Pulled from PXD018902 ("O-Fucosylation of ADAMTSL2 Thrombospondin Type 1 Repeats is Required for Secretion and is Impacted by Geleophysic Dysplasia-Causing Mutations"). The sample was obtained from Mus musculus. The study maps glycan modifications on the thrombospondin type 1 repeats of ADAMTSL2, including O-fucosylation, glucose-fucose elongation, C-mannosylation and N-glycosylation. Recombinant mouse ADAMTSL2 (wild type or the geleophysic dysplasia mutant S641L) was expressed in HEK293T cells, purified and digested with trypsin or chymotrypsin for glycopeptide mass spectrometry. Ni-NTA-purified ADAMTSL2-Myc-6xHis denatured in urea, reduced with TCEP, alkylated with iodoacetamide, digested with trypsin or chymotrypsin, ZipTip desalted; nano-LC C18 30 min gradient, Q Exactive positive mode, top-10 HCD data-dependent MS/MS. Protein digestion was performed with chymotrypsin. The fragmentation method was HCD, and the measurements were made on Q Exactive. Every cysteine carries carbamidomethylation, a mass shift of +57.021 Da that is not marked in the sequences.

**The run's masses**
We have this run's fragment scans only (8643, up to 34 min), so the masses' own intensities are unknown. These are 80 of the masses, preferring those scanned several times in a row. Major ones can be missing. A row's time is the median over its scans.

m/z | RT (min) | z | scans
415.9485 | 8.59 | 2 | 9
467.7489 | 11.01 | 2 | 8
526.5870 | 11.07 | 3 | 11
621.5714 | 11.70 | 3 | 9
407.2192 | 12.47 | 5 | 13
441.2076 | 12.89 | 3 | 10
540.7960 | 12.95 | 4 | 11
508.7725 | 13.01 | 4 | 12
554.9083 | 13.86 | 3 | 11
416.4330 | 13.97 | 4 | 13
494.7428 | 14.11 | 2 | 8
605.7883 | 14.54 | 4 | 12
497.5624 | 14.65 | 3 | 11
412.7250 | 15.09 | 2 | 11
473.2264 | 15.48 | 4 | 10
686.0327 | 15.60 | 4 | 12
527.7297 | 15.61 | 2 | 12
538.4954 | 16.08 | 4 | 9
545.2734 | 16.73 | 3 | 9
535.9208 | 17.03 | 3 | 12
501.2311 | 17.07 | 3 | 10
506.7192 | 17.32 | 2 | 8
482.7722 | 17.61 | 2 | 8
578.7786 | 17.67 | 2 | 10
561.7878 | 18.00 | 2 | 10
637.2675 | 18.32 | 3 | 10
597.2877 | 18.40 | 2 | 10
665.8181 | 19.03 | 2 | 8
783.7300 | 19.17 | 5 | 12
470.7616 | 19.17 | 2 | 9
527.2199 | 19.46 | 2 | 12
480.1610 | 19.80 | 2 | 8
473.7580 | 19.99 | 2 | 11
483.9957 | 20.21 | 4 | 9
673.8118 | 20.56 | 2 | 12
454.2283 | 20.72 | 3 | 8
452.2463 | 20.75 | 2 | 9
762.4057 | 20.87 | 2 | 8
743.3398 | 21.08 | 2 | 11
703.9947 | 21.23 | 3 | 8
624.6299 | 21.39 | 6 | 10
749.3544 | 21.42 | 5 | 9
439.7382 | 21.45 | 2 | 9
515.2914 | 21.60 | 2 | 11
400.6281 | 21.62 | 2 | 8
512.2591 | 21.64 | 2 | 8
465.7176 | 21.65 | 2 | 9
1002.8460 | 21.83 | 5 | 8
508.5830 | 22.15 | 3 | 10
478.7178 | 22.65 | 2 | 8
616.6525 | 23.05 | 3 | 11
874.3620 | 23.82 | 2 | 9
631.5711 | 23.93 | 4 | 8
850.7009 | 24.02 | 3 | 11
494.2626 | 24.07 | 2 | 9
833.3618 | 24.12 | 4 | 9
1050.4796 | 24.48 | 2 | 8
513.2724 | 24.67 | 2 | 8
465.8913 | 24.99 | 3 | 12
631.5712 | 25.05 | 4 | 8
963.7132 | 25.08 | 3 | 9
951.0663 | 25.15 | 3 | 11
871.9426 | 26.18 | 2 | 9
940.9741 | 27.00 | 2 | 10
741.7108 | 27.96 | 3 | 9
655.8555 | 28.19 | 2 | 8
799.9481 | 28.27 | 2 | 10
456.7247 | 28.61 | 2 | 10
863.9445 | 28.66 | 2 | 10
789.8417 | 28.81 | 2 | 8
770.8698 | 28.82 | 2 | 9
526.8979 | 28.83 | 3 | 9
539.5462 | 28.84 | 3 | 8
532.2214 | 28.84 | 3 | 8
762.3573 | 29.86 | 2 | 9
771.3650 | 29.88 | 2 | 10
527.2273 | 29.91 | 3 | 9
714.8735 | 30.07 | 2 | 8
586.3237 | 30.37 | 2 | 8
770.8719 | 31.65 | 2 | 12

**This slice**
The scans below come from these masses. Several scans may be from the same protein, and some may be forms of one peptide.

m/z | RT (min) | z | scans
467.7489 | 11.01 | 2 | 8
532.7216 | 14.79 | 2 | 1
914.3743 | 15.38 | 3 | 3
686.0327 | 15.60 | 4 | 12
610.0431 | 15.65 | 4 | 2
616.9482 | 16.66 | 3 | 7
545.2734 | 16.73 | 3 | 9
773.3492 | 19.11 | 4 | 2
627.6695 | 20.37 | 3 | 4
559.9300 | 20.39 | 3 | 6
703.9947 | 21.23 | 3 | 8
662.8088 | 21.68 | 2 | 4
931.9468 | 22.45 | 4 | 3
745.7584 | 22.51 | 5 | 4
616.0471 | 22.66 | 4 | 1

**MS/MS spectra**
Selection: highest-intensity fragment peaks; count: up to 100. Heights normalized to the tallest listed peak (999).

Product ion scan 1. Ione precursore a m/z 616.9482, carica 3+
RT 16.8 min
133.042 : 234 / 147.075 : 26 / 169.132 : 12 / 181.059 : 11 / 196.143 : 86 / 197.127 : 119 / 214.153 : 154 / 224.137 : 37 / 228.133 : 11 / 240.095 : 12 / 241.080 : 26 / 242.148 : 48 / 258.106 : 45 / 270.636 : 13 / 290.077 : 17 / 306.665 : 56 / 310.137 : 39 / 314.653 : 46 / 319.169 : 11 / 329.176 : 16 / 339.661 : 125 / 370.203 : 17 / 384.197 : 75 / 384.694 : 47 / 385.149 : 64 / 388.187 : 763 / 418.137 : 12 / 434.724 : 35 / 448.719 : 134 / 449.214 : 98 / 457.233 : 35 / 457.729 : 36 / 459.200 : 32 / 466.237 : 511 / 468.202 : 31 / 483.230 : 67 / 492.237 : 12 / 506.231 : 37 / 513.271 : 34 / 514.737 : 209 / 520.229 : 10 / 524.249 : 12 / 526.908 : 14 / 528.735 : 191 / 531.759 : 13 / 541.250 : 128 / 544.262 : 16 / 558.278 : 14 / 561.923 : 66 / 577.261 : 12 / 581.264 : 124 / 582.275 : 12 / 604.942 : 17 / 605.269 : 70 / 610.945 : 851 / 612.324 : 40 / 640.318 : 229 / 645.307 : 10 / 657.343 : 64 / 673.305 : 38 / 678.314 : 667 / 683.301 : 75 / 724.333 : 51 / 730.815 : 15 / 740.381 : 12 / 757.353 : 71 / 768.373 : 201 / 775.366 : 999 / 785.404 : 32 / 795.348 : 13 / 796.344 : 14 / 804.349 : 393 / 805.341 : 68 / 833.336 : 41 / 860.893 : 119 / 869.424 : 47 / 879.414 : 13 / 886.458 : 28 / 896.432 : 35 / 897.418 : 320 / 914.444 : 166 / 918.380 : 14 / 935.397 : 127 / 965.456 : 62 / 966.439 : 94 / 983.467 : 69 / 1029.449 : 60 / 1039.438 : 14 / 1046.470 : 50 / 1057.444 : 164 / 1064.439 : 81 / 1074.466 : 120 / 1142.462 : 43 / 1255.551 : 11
Candidate sequences:
1. QLCRVQECPPDGRSF, 99%
Source protein: ADAMTS-like protein 2 (Adamtsl2, Q7TSK7)
Assigned peaks: 133.042 = imm. C(cam); 214.153 = a2; 224.137 = b2-H2O; 228.133 = internal-VQ; 240.095 = internal-QE-H2O; 242.148 = b2; 258.106 = internal-QE; 270.636 = b4-H2O²⁺; 290.077 = internal-EC; 310.137 = internal-PPD; 329.176 = b5²⁺; 339.661 = y6²⁺; 384.197 = b6-H2O²⁺; 384.694 = b6-NH3²⁺; 385.149 = b3-NH3; 388.187 = y7²⁺; 418.137 = internal-QEC; 448.719 = b7-H2O²⁺; 449.214 = y4-NH3; 457.729 = b7²⁺; 459.200 = y8-H2O²⁺; 466.237 = y4; 468.202 = y8²⁺; 513.271 = internal-RVQE; 528.735 = b8-H2O²⁺; 541.250 = b4-NH3; 544.262 = internal-CRVQ; 558.278 = b4; 577.261 = b9-H2O²⁺; 581.264 = y5; 610.945 = precursor-H2O³⁺; 640.318 = b5-NH3; 657.343 = b5; 678.314 = y6; 683.301 = b11-H2O²⁺; 724.333 = y12²⁺; 757.353 = y7-H2O; 768.373 = b6-NH3; 775.366 = y7; 785.404 = b6; 795.348 = y13-H2O²⁺; 804.349 = y13²⁺; 860.893 = y14²⁺; 896.432 = b7-H2O; 897.418 = b7-NH3; 914.444 = b7; 935.397 = y8; 1057.444 = b8-NH3; 1064.439 = y9; 1074.466 = b8

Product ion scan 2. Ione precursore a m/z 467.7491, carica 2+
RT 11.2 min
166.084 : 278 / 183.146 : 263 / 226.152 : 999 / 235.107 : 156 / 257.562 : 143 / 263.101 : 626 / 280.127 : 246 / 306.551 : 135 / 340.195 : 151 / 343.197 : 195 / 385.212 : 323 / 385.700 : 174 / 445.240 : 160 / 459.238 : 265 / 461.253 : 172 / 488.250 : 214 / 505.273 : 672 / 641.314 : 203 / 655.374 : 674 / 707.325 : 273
Candidate sequences:
1. KVDSPKNF, 99%
Source protein: ADAMTS-like protein 2 (Adamtsl2, Q7TSK7)
Assigned peaks: 166.084 = y1; 226.152 = internal-PK; 263.101 = y2-NH3; 280.127 = y2; 340.195 = internal-PKN; 343.197 = b3; 385.212 = b7²⁺; 459.238 = precursor-NH3²⁺; 488.250 = y4-NH3; 505.273 = y4; 655.374 = b6; 707.325 = y6

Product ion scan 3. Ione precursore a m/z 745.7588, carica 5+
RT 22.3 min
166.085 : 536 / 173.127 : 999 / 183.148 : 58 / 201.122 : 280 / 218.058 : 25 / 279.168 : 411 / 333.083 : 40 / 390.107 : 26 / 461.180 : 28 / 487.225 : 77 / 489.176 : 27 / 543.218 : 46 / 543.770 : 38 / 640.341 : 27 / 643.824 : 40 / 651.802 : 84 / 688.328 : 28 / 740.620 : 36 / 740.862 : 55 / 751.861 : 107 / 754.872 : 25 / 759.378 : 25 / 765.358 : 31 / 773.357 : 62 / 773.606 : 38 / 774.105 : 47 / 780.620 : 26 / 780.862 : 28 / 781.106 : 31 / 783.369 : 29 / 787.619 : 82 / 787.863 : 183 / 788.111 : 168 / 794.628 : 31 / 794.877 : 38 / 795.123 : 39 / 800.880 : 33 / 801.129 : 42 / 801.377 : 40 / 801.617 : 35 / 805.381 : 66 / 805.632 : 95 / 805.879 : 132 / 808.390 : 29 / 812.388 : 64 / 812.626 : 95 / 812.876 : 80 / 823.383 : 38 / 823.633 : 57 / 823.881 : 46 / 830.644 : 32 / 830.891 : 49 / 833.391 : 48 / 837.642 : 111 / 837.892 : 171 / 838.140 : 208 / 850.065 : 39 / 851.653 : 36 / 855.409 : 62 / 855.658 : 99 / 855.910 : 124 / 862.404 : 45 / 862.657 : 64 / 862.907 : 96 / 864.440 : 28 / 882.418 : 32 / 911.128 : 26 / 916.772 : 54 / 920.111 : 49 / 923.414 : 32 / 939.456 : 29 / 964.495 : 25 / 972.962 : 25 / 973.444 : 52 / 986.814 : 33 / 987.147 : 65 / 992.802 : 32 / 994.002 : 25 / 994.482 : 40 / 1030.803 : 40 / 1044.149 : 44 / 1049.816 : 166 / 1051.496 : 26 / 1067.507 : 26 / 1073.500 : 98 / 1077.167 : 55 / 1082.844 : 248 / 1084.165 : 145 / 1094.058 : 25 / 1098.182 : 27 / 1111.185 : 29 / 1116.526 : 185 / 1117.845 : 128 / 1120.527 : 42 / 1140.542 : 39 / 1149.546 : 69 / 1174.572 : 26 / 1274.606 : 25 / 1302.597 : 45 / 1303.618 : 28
Candidate sequences:
1. TVPARDGTSCKLTDLRGVCVSGKCEPIGCDGVLF, 90%
Source protein: ADAMTS-like protein 2 (Adamtsl2, Q7TSK7)
Assigned peaks: 166.085 = y1; 173.127 = a2; 201.122 = b2; 279.168 = y2; 333.083 = internal-GCD; 390.107 = internal-GCDG; 543.218 = internal-PIGCD; 640.341 = b6; 643.824 = b12²⁺; 751.861 = b14²⁺; 862.404 = y8-H2O; 916.772 = b25³⁺; 964.495 = b18²⁺; 986.814 = b27³⁺; 987.147 = b27³⁺ isotope; 1149.546 = b32³⁺

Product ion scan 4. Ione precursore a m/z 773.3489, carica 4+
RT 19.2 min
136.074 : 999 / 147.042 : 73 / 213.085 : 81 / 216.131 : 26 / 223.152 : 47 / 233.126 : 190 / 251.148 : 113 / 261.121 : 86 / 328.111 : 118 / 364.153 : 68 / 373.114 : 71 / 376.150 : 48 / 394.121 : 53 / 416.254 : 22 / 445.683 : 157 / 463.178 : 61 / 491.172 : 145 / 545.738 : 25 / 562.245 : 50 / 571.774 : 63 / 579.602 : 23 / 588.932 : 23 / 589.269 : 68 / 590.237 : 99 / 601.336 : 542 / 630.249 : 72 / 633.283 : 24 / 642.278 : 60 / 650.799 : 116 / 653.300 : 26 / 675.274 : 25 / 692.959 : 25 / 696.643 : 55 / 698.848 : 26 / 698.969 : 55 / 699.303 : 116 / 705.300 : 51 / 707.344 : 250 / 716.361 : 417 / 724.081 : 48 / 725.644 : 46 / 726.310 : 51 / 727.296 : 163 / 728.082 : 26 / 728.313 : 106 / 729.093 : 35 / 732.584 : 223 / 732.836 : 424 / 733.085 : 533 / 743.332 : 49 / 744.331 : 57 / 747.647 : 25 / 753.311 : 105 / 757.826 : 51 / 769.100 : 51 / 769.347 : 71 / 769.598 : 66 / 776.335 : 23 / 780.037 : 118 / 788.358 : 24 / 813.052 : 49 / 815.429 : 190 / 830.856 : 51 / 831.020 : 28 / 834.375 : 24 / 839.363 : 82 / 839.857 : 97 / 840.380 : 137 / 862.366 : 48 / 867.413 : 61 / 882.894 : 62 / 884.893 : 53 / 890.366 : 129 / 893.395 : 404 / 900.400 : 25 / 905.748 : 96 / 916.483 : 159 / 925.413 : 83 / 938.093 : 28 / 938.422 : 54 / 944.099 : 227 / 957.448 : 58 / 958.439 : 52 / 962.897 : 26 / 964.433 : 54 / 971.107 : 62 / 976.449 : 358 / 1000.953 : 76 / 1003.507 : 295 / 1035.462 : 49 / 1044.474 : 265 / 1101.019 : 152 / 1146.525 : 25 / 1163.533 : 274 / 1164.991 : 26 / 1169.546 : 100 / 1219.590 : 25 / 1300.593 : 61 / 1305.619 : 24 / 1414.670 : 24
Candidate sequences:
1. YPDDYVHISSKPCDLHCSTVDGQRQL, 99%
Source protein: ADAMTS-like protein 2 (Adamtsl2, Q7TSK7)
Assigned peaks: 136.074 = imm. Y; 213.085 = internal-PD; 216.131 = internal-SK; 223.152 = internal-HI-CO; 233.126 = a2; 251.148 = internal-HI; 261.121 = b2; 328.111 = internal-PDD; 373.114 = internal-PCD; 376.150 = b3; 394.121 = internal-DDY; 416.254 = y3; 445.683 = b7²⁺; 463.178 = a4; 491.172 = b4; 545.738 = b9²⁺; 589.269 = b10²⁺; 590.237 = internal-PDDYV; 601.336 = y5; 642.278 = y11-NH3²⁺; 650.799 = y11²⁺; 653.300 = b11²⁺; 696.643 = b17³⁺; 698.848 = y12-NH3²⁺; 707.344 = y12²⁺; 716.361 = y6; 725.644 = b18³⁺; 727.296 = internal-PDDYVH; 732.584 = y25⁴⁺; 732.836 = y25⁴⁺ isotope; 733.085 = y25⁴⁺ 2nd isotope; 753.311 = b6; 769.100 = precursor-NH3⁴⁺; 769.347 = precursor-NH3⁴⁺ isotope; 769.598 = precursor-NH3⁴⁺ 2nd isotope; 780.037 = y20³⁺; 813.052 = y21³⁺; 815.429 = y7; 830.856 = b14-NH3²⁺; 839.363 = b14²⁺; 862.366 = a7; 867.413 = y22³⁺; 884.893 = y15-NH3²⁺; 890.366 = b7; 893.395 = y15²⁺; 905.748 = y23³⁺; 916.483 = y8; 944.099 = y24³⁺; 957.448 = y16²⁺; 964.433 = b16²⁺; 976.449 = y25³⁺; 1000.953 = y17²⁺; 1003.507 = y9; 1035.462 = b17-H2O²⁺; 1044.474 = y18²⁺; 1101.019 = y19²⁺; 1146.525 = y10-NH3; 1163.533 = y10; 1169.546 = y20²⁺; 1300.593 = y11; 1305.619 = b11

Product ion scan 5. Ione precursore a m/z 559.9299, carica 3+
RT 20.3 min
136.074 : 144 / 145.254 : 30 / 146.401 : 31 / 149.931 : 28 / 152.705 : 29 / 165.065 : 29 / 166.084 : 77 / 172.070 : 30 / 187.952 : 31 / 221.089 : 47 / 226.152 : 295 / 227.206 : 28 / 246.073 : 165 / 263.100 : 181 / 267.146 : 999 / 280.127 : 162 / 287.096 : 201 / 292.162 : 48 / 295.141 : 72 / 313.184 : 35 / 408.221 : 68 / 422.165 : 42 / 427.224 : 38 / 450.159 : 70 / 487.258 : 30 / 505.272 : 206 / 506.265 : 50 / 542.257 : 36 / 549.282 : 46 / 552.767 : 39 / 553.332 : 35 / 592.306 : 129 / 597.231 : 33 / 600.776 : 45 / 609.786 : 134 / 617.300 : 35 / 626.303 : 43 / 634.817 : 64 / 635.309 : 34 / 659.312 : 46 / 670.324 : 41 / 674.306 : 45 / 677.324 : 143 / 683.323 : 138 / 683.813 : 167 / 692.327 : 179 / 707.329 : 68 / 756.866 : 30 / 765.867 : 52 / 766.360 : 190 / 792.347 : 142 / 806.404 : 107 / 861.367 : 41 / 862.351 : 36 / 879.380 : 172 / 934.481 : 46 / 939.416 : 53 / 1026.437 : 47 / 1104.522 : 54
Relative to scan 2, the neutral mass is about 743.28 Da heavier. The peaks in common include that scan's y1, y2, y4 and y6. Moved by the same mass, divided by the ion's charge: scan 2's b7²⁺ to 756.866 (b13²⁺ here).
Candidate sequences:
1. FFN(deam)GNYKVDSPKNF, 90%
2. FFNGN(deam)YKVDSPKNF, 10%
Positional isomers that this scan does not fully resolve.
Source protein: ADAMTS-like protein 2 (Adamtsl2, Q7TSK7)
Assigned peaks, assuming the first: 136.074 = imm. Y; 166.084 = y1; 172.070 = internal-GN; 226.152 = internal-PK; 263.100 = y2-NH3; 267.146 = a2; 280.127 = y2; 287.096 = internal-N(deam)GN; 292.162 = internal-YK; 295.141 = b2; 313.184 = internal-SPK; 408.221 = y3; 427.224 = internal-SPKN; 450.159 = b4-NH3; 505.272 = y4; 549.282 = y9²⁺; 592.306 = y5; 626.303 = y11-NH3²⁺; 634.817 = y11²⁺; 683.323 = y12-H2O²⁺; 683.813 = y12-NH3²⁺; 692.327 = y12²⁺; 707.329 = y6; 756.866 = b13²⁺; 765.867 = y13²⁺; 806.404 = y7; 934.481 = y8

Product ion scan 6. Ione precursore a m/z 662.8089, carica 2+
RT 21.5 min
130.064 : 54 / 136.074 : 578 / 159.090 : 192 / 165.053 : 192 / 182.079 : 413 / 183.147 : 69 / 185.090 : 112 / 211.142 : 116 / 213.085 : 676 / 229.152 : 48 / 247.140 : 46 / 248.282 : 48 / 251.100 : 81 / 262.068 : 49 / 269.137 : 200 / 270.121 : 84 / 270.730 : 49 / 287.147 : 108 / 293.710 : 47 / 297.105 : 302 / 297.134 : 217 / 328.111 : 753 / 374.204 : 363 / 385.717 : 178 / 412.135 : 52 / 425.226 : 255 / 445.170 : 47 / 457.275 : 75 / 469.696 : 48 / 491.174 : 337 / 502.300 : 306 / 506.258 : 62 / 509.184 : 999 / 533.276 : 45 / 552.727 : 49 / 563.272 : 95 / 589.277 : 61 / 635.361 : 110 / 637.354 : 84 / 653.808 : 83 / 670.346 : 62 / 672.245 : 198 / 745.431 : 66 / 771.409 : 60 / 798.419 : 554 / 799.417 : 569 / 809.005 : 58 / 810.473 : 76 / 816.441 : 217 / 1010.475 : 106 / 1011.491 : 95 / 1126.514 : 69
Candidate sequences:
1. QWKPLYPDDY, 99%
Source protein: ADAMTS-like protein 2 (Adamtsl2, Q7TSK7)
Assigned peaks: 136.074 = imm. Y; 159.090 = imm. W; 182.079 = y1; 183.147 = internal-PL-CO; 185.090 = internal-PD-CO; 211.142 = internal-PL; 213.085 = internal-PD; 287.147 = a2; 297.105 = y2; 297.134 = b2-H2O; 328.111 = internal-PDD; 374.204 = internal-PLY; 412.135 = y3; 425.226 = b3-H2O; 491.174 = y4-H2O; 502.300 = internal-KPLY; 509.184 = y4; 563.272 = b9-H2O²⁺; 635.361 = b5-H2O; 653.808 = precursor-H2O²⁺; 672.245 = y5; 798.419 = b6-H2O; 799.417 = b6-NH3; 816.441 = b6; 1010.475 = y8; 1011.491 = b8-NH3; 1126.514 = b9-NH3

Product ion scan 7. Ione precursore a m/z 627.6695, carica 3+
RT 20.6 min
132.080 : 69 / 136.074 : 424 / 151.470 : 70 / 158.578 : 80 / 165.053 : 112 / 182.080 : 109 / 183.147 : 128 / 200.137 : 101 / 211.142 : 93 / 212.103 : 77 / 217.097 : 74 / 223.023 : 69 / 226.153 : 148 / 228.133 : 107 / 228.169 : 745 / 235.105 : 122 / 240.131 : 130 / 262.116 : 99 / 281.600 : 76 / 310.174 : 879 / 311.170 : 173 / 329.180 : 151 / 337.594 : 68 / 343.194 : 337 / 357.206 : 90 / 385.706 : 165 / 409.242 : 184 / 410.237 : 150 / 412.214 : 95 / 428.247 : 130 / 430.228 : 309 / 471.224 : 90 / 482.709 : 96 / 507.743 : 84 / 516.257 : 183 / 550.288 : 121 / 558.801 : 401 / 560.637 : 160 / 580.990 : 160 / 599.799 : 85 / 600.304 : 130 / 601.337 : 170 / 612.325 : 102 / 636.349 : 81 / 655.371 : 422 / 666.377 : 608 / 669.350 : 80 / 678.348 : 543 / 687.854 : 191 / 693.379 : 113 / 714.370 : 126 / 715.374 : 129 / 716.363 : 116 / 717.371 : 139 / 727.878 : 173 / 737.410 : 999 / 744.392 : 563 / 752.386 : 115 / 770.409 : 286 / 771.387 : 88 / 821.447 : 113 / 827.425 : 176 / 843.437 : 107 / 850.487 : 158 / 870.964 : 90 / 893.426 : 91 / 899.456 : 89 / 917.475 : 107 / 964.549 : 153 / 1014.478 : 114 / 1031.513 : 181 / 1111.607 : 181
Candidate sequences:
1. KVDSPKN(deam)FNIAGTVVKY, 95%
Source protein: ADAMTS-like protein 2 (Adamtsl2, Q7TSK7)
Assigned peaks: 136.074 = imm. Y; 182.080 = y1; 200.137 = internal-NI-CO; 211.142 = b2-NH3; 226.153 = internal-PK; 228.133 = internal-NI; 228.169 = b2; 262.116 = internal-FN; 310.174 = y2; 329.180 = internal-AGTV; 343.194 = b3; 385.706 = b7²⁺; 409.242 = y3; 412.214 = b4-H2O; 430.228 = b4; 507.743 = b9-NH3²⁺; 516.257 = b9²⁺; 599.799 = b11-NH3²⁺; 655.371 = b6; 666.377 = y6; 669.350 = y12-NH3²⁺; 678.348 = b13-H2O²⁺; 715.374 = internal-PKN(deam)FNI; 727.878 = b14-H2O²⁺; 737.410 = y7; 752.386 = b7-H2O; 770.409 = b7; 827.425 = y15²⁺; 850.487 = y8; 899.456 = b8-H2O; 917.475 = b8; 964.549 = y9; 1014.478 = b9-NH3; 1031.513 = b9; 1111.607 = y10

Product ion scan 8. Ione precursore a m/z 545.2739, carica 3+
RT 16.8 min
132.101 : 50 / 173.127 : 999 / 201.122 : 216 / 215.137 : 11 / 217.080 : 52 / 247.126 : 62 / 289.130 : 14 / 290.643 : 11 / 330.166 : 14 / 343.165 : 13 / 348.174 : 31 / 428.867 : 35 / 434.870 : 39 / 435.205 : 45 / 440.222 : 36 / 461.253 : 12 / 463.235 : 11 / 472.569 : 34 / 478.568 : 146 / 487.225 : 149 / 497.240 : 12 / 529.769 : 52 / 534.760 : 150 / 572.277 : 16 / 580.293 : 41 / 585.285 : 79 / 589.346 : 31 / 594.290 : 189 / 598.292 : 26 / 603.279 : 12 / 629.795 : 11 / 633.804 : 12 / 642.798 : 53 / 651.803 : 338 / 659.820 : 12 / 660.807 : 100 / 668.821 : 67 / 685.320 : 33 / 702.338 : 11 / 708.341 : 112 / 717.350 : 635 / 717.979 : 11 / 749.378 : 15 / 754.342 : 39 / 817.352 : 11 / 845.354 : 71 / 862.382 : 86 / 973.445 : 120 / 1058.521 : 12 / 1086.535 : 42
Candidate sequences:
1. TVPARDGTSCKLTDL, 99%
Source protein: ADAMTS-like protein 2 (Adamtsl2, Q7TSK7)
Assigned peaks: 132.101 = y1; 173.127 = a2; 201.122 = b2; 215.137 = internal-LT; 217.080 = internal-TD; 247.126 = y2; 289.130 = internal-CK; 330.166 = y3-H2O; 348.174 = y3; 440.222 = internal-PARD; 461.253 = y4; 478.568 = y13³⁺; 497.240 = internal-PARDG; 589.346 = y5; 598.292 = internal-PARDGT; 659.820 = y12-H2O²⁺; 668.821 = y12²⁺; 708.341 = y13-H2O²⁺; 717.350 = y13²⁺; 749.378 = y6

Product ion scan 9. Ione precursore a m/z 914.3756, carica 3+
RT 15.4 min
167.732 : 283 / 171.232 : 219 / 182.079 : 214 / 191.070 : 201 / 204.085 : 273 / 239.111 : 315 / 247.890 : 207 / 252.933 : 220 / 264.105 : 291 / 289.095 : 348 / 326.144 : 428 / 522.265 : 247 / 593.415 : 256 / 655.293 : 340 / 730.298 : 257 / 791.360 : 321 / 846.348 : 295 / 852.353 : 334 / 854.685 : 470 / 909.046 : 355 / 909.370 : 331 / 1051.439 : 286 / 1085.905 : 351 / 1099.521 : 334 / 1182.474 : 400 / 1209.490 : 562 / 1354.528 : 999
Candidate sequences:
1. STHTLDKCGVCQGDGSSCTHVTGNY, 90%
Source protein: ADAMTS-like protein 2 (Adamtsl2, Q7TSK7)
Assigned peaks: 182.079 = y1; 326.144 = b3; 522.265 = b5-H2O; 655.293 = b6; 791.360 = y7; 852.353 = b16²⁺; 1099.521 = b10; 1182.474 = y11; 1354.528 = y13

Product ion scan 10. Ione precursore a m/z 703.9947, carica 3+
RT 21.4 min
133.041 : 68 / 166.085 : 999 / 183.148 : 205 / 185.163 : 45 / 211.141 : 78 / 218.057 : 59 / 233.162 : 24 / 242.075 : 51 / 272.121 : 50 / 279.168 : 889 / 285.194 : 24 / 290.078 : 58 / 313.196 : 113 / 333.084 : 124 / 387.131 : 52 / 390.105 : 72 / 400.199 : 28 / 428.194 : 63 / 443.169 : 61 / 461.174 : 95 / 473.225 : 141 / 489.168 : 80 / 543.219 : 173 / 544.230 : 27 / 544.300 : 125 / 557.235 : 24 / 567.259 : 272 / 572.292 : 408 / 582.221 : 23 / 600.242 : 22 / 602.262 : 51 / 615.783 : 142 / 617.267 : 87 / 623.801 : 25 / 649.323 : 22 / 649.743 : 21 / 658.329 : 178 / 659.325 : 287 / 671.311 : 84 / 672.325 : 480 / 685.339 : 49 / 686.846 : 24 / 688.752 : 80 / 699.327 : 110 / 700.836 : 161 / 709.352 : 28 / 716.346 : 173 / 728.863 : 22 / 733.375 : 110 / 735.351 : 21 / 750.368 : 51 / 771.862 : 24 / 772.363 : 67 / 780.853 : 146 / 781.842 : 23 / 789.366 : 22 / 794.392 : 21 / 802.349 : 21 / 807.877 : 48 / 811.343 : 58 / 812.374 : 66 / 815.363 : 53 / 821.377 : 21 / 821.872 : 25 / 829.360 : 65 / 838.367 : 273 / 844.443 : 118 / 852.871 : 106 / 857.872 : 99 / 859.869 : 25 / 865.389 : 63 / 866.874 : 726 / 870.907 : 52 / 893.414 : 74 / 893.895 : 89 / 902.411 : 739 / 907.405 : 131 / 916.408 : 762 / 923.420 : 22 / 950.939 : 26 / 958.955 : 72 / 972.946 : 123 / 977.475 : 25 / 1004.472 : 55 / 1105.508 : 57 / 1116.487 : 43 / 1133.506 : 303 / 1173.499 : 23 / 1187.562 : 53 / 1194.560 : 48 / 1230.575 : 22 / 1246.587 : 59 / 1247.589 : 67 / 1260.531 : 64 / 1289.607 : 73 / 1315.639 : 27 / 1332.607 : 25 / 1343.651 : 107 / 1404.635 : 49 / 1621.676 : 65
Candidate sequences:
1. RGVCVSGKCEPIGCDGVLF, 99%
Source protein: ADAMTS-like protein 2 (Adamtsl2, Q7TSK7)
Assigned peaks: 133.041 = imm. C(cam); 166.085 = y1; 183.148 = internal-PI-CO; 211.141 = internal-PI; 218.057 = internal-GC; 272.121 = internal-DGV; 279.168 = y2; 290.078 = internal-CE; 313.196 = b3; 333.084 = internal-GCD; 387.131 = internal-CEP; 390.105 = internal-GCDG; 428.194 = internal-PIGC; 473.225 = b4; 543.219 = internal-PIGCD; 544.300 = a5; 567.259 = b10²⁺; 572.292 = b5; 600.242 = internal-PIGCDG; 615.783 = b11²⁺; 659.325 = b6; 672.325 = b12²⁺; 699.327 = b7-NH3; 700.836 = b13²⁺; 716.346 = b7; 780.853 = b14²⁺; 829.360 = b15-H2O²⁺; 838.367 = b15²⁺; 844.443 = b8; 857.872 = b16-H2O²⁺; 866.874 = b16²⁺; 907.405 = b17-H2O²⁺; 916.408 = b17²⁺; 972.946 = b18²⁺; 977.475 = y9; 1004.472 = b9; 1105.508 = a10; 1116.487 = b10-NH3; 1133.506 = b10; 1230.575 = b11; 1343.651 = b12

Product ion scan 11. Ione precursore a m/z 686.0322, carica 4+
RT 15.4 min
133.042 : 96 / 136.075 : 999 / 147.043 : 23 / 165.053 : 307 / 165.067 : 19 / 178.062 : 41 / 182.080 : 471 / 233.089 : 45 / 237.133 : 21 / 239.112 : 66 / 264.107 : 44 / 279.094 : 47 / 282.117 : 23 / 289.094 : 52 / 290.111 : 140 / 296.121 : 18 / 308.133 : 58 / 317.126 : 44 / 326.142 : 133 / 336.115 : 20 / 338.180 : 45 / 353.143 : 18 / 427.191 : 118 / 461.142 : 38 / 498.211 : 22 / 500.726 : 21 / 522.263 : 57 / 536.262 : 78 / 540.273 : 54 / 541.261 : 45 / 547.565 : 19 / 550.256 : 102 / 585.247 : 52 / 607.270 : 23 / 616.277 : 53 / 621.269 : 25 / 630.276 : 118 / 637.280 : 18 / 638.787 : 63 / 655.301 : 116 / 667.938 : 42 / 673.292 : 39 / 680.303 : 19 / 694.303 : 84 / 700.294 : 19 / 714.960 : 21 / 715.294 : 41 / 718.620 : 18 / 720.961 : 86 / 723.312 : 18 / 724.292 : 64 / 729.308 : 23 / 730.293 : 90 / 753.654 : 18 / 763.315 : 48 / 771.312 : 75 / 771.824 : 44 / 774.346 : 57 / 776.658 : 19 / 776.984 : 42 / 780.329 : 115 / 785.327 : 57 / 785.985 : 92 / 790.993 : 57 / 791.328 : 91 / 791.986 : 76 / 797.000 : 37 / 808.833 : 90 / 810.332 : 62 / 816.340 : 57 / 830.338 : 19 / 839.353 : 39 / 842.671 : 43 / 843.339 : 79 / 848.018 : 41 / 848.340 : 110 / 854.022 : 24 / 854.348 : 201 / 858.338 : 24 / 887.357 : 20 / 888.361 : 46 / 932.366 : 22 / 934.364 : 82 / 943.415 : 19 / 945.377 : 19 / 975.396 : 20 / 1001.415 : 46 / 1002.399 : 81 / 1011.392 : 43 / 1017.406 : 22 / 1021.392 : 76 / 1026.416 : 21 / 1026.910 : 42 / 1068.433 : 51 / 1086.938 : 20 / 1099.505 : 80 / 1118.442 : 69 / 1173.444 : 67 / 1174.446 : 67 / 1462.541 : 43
Same neutral mass as scan 9, at another charge and at about the same time. Recurring here: scan 9's b3, b6, b10 and y1.
Candidate sequences:
1. STHTLDKCGVCQGDGSSCTHVTGNY, 99%
Source protein: ADAMTS-like protein 2 (Adamtsl2, Q7TSK7)
Assigned peaks: 133.042 = imm. C(cam); 136.075 = imm. Y; 182.080 = y1; 237.133 = internal-HV; 239.112 = internal-TH; 279.094 = y2-NH3; 289.094 = internal-CQ; 296.121 = y2; 308.133 = b3-H2O; 317.126 = internal-CGV; 326.142 = b3; 336.115 = y3-NH3; 338.180 = internal-THV; 353.143 = y3; 427.191 = b4; 461.142 = internal-CQGD; 498.211 = internal-CTHV; 500.726 = b9²⁺; 522.263 = b5-H2O; 540.273 = b5; 541.261 = b10-H2O²⁺; 550.256 = b10²⁺; 621.269 = b11-H2O²⁺; 630.276 = b11²⁺; 637.280 = b6-H2O; 655.301 = b6; 673.292 = y6-NH3; 694.303 = b12²⁺; 730.293 = b20³⁺; 763.315 = b21³⁺; 771.312 = b14-H2O²⁺; 771.824 = b14-NH3²⁺; 774.346 = y7-NH3; 780.329 = b14²⁺; 797.000 = b22³⁺; 808.833 = b15²⁺; 843.339 = b16-H2O²⁺; 854.022 = b24³⁺; 887.357 = b17-NH3²⁺; 934.364 = y8-NH3; 943.415 = b8; 1017.406 = b19-H2O²⁺; 1021.392 = y9-NH3; 1026.416 = b19²⁺; 1026.910 = b19²⁺ isotope; 1099.505 = b10

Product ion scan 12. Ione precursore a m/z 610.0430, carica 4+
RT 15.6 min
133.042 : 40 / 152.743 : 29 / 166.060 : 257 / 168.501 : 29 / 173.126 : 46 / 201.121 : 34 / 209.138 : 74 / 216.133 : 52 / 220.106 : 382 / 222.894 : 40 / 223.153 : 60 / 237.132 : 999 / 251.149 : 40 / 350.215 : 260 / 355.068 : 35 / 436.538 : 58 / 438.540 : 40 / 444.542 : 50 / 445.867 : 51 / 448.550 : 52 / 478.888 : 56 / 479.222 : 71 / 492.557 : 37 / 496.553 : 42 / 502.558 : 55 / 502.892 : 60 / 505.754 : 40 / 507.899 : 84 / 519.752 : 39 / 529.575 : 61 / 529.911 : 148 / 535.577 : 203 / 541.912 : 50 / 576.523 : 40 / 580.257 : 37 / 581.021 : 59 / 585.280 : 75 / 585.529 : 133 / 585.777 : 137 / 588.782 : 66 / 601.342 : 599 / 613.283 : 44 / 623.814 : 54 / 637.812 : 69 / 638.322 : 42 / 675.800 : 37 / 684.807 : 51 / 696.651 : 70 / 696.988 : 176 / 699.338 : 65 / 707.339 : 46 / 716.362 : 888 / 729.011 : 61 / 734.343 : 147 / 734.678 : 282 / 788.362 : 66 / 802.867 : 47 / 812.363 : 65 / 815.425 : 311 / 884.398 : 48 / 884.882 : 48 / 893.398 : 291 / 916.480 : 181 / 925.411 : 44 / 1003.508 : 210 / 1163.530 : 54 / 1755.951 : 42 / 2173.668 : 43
Relative to scan 4, the neutral mass is about 653.22 Da lighter. Recurring here: scan 4's y5, y6, y7, y8, y9, y10, y12²⁺ and y15²⁺. Moved by the same mass, divided by the ion's charge: scan 4's b16²⁺ to 637.812 (b11²⁺ here), b18³⁺ to 507.899 (b13³⁺ here).
Candidate sequences:
1. VHISSKPCDLHCSTVDGQRQL, 99%
Source protein: ADAMTS-like protein 2 (Adamtsl2, Q7TSK7)
Assigned peaks: 133.042 = imm. C(cam); 173.126 = internal-IS-CO; 201.121 = internal-IS; 209.138 = a2; 216.133 = internal-SK; 223.153 = internal-HI-CO; 237.132 = b2; 251.149 = internal-HI; 350.215 = b3; 478.888 = b12³⁺; 479.222 = b12³⁺ isotope; 507.899 = b13³⁺; 601.342 = y5; 637.812 = b11²⁺; 696.651 = y18³⁺; 699.338 = y6-NH3; 707.339 = y12²⁺; 716.362 = y6; 734.343 = y19³⁺; 734.678 = y19³⁺ isotope; 802.867 = b14-H2O²⁺; 815.425 = y7; 884.398 = y15-H2O²⁺; 884.882 = y15-NH3²⁺; 893.398 = y15²⁺; 916.480 = y8; 1003.508 = y9; 1163.530 = y10

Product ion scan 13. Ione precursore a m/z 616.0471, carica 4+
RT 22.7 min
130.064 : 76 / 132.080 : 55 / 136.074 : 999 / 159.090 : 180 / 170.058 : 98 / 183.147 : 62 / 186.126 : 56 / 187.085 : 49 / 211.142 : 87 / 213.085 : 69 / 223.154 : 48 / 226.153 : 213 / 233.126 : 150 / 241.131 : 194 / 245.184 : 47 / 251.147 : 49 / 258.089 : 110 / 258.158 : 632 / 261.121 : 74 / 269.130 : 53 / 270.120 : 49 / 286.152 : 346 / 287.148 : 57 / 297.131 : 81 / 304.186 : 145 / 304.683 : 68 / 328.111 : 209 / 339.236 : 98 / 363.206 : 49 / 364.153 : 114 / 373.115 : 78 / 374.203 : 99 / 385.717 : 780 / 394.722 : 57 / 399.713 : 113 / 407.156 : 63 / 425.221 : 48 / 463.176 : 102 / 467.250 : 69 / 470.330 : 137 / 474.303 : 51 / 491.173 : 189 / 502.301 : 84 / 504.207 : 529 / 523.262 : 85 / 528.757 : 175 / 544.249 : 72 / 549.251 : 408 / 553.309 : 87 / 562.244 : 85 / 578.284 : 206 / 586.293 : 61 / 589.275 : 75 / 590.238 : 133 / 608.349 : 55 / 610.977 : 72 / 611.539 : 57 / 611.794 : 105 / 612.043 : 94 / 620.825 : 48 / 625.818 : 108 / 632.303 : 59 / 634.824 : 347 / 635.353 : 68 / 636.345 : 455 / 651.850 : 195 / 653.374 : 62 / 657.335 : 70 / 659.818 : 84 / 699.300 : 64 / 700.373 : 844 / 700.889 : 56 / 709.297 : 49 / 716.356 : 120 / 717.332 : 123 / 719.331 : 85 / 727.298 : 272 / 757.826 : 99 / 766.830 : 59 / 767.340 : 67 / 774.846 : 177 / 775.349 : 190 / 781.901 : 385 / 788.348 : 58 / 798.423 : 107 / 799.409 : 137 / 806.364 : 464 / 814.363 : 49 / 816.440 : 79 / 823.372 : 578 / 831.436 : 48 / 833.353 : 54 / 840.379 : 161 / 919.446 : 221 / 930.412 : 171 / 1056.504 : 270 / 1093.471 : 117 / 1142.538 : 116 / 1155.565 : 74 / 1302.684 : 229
Candidate sequences:
1. QWKPLYPDDYVHISSKPCDL, 99%
Source protein: ADAMTS-like protein 2 (Adamtsl2, Q7TSK7)
Assigned peaks: 136.074 = imm. Y; 159.090 = imm. W; 183.147 = internal-PL-CO; 211.142 = internal-PL; 213.085 = internal-PD; 223.154 = internal-HI-CO; 226.153 = internal-KP; 233.126 = internal-YP-CO; 251.147 = internal-HI; 258.089 = internal-PC; 261.121 = internal-YP; 287.148 = a2; 297.131 = b2-H2O; 328.111 = internal-PDD; 339.236 = internal-KPL; 373.115 = internal-PCD; 374.203 = internal-PLY; 399.713 = b6-H2O²⁺; 407.156 = y3; 425.221 = b3-H2O; 491.173 = internal-YPDD; 502.301 = internal-KPLY; 504.207 = y4; 523.262 = b4-NH3; 528.757 = y9²⁺; 549.251 = y14³⁺; 578.284 = y10²⁺; 590.238 = internal-PDDYV; 611.539 = precursor-H2O⁴⁺; 611.794 = precursor-NH3⁴⁺; 612.043 = precursor-NH3⁴⁺ isotope; 632.303 = y5; 635.353 = b5-H2O; 636.345 = b5-NH3; 653.374 = b5; 659.818 = y11²⁺; 716.356 = y18³⁺; 717.332 = y12²⁺; 719.331 = y6; 727.298 = internal-PDDYVH; 774.846 = y13²⁺; 775.349 = y13²⁺ isotope; 788.348 = y7-H2O; 798.423 = b6-H2O; 799.409 = b6-NH3; 806.364 = y7; 814.363 = y14-H2O²⁺; 816.440 = b6; 823.372 = y14²⁺; 919.446 = y8; 1056.504 = y9; 1155.565 = y10

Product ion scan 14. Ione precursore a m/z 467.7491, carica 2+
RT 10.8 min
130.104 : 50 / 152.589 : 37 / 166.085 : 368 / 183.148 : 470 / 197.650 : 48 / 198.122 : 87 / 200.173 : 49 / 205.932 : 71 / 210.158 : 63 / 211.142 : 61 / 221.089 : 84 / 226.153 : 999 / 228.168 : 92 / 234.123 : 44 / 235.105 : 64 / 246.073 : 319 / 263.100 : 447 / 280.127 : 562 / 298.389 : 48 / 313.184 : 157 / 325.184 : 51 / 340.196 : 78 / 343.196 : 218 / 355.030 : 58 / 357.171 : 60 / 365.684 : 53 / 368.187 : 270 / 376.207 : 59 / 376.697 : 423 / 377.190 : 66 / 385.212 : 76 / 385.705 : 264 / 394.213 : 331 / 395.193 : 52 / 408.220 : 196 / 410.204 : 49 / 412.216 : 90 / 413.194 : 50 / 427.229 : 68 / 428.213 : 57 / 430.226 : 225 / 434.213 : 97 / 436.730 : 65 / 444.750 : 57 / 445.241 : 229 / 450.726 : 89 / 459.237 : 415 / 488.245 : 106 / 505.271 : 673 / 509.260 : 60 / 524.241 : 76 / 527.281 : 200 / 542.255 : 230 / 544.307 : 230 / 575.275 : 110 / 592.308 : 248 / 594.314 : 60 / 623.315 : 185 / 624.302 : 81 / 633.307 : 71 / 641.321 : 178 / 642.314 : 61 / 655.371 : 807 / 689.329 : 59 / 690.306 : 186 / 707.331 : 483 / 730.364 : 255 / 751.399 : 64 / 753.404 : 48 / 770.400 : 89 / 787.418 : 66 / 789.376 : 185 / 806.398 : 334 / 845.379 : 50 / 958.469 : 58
Same precursor as scan 2 and at about the same time. Recurring here: scan 2's b3, b6, b7²⁺, y1, y2, y4 and y6.
Candidate sequences:
1. KVDSPKNF, 99%
Source protein: ADAMTS-like protein 2 (Adamtsl2, Q7TSK7)
Assigned peaks: 166.085 = y1; 200.173 = a2; 210.158 = b2-H2O; 211.142 = b2-NH3; 226.153 = internal-PK; 228.168 = b2; 263.100 = y2-NH3; 280.127 = y2; 313.184 = internal-SPK; 325.184 = b3-H2O; 340.196 = internal-PKN; 343.196 = b3; 376.207 = b7-H2O²⁺; 376.697 = b7-NH3²⁺; 385.212 = b7²⁺; 395.193 = y7-NH3²⁺; 408.220 = y3; 412.216 = b4-H2O; 413.194 = b4-NH3; 427.229 = internal-SPKN; 428.213 = internal-DSPK; 430.226 = b4; 459.237 = precursor-NH3²⁺; 488.245 = y4-NH3; 505.271 = y4; 509.260 = b5-H2O; 527.281 = b5; 575.275 = y5-NH3; 592.308 = y5; 655.371 = b6; 689.329 = y6-H2O; 690.306 = y6-NH3; 707.331 = y6; 751.399 = b7-H2O; 789.376 = y7-NH3; 806.398 = y7

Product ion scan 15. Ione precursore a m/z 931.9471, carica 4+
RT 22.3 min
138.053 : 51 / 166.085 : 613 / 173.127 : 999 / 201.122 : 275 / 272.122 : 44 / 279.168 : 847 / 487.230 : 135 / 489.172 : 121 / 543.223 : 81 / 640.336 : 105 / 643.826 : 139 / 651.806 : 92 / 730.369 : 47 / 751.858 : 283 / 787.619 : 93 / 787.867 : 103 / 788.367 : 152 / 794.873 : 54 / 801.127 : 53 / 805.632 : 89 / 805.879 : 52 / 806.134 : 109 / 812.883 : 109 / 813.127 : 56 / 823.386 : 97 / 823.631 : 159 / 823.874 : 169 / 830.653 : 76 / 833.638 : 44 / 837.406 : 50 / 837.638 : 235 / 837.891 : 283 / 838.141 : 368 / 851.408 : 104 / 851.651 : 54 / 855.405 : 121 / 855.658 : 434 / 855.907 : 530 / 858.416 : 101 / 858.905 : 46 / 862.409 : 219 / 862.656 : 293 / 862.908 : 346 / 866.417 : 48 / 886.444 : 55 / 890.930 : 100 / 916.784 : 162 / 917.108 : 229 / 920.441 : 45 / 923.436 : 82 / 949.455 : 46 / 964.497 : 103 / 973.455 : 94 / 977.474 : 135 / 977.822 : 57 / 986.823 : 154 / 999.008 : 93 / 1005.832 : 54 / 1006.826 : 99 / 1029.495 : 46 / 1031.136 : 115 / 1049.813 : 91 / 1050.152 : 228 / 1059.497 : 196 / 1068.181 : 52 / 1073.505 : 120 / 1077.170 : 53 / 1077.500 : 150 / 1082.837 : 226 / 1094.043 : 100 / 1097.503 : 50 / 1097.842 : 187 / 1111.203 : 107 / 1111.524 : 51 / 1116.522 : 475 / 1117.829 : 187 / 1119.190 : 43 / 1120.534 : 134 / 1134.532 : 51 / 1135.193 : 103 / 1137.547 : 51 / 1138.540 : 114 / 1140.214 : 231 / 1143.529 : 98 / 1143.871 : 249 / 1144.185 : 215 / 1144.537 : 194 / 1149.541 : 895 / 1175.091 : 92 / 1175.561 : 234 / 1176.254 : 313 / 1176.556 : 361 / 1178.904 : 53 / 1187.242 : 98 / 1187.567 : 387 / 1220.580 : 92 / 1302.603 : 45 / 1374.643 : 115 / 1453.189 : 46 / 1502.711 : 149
Same neutral mass as scan 3, at another charge and at about the same time. The peaks in common include scan 3's b12²⁺, b14²⁺, b18²⁺, b25³⁺, b27³⁺, b32³⁺, y1 and y2.
Candidate sequences:
1. TVPARDGTSCKLTDLRGVCVSGKCEPIGCDGVLF, 90%
Source protein: ADAMTS-like protein 2 (Adamtsl2, Q7TSK7)
Assigned peaks: 166.085 = y1; 173.127 = a2; 201.122 = b2; 272.122 = internal-DGV; 279.168 = y2; 640.336 = b6; 643.826 = b12²⁺; 751.858 = b14²⁺; 851.408 = y23³⁺; 862.409 = y8-H2O; 886.444 = b16²⁺; 916.784 = b25³⁺; 964.497 = b18²⁺; 977.474 = y9; 986.823 = b27³⁺; 1005.832 = b28³⁺; 1094.043 = b20²⁺; 1097.503 = b30³⁺; 1097.842 = b30³⁺ isotope; 1116.522 = b31³⁺; 1137.547 = b21²⁺; 1149.541 = b32³⁺; 1175.561 = y32³⁺; 1187.242 = b33³⁺; 1187.567 = b33³⁺ isotope; 1374.643 = b25²⁺; 1502.711 = b14

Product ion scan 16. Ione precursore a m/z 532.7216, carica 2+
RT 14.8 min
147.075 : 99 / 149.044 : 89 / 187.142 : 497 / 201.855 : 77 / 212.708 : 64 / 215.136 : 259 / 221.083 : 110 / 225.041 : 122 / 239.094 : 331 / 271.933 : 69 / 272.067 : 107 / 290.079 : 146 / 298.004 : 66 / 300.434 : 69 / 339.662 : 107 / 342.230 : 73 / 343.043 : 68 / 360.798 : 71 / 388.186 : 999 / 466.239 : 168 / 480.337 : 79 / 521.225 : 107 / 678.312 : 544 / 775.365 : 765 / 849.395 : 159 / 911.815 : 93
Compared with scan 1, this peptide measures about 784.39 Da lighter. The peaks in common include that scan's y4, y6, y6²⁺, y7 and y7²⁺. Moved by the same mass: scan 1's b8 to 290.079 (b2 here).
Candidate sequences:
1. ECPPDGRSF, 85%
2. anything else, 15%
Source protein: ADAMTS-like protein 2 (Adamtsl2, Q7TSK7)
Assigned peaks: 272.067 = b2-H2O; 290.079 = b2; 339.662 = y6²⁺; 388.186 = y7²⁺; 466.239 = y4; 678.312 = y6; 775.365 = y7

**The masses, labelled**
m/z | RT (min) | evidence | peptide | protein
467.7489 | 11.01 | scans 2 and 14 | KVDSPKNF | Adamtsl2
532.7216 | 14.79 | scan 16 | ECPPDGRSF | Adamtsl2
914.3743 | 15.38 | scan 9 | STHTLDKCGVCQGDGSSCTHVTGNY | Adamtsl2
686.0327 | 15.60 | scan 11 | STHTLDKCGVCQGDGSSCTHVTGNY | Adamtsl2
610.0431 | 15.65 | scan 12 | VHISSKPCDLHCSTVDGQRQL | Adamtsl2
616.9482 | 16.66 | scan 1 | QLCRVQECPPDGRSF | Adamtsl2
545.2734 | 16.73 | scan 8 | TVPARDGTSCKLTDL | Adamtsl2
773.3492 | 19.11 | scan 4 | YPDDYVHISSKPCDLHCSTVDGQRQL | Adamtsl2
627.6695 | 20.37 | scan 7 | KVDSPKN(deam)FNIAGTVVKY | Adamtsl2
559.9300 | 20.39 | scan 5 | FFN(deam)GNYKVDSPKNF (site uncertain) | Adamtsl2
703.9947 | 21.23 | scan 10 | RGVCVSGKCEPIGCDGVLF | Adamtsl2
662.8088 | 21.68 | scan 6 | QWKPLYPDDY | Adamtsl2
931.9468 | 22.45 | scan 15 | TVPARDGTSCKLTDLRGVCVSGKCEPIGCDGVLF | Adamtsl2
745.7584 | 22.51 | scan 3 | TVPARDGTSCKLTDLRGVCVSGKCEPIGCDGVLF | Adamtsl2
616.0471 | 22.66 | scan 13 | QWKPLYPDDYVHISSKPCDL | Adamtsl2

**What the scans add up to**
- Scans 1, 2, 3, 4, 5, 6, 7, 8, 9, 10, 11, 12, 13, 14, 15 and 16: 13 peptides of ADAMTS-like protein 2 (Adamtsl2, Q7TSK7). These scans cover residues 98-112, 131-220 and 264-286 of its 957 residues.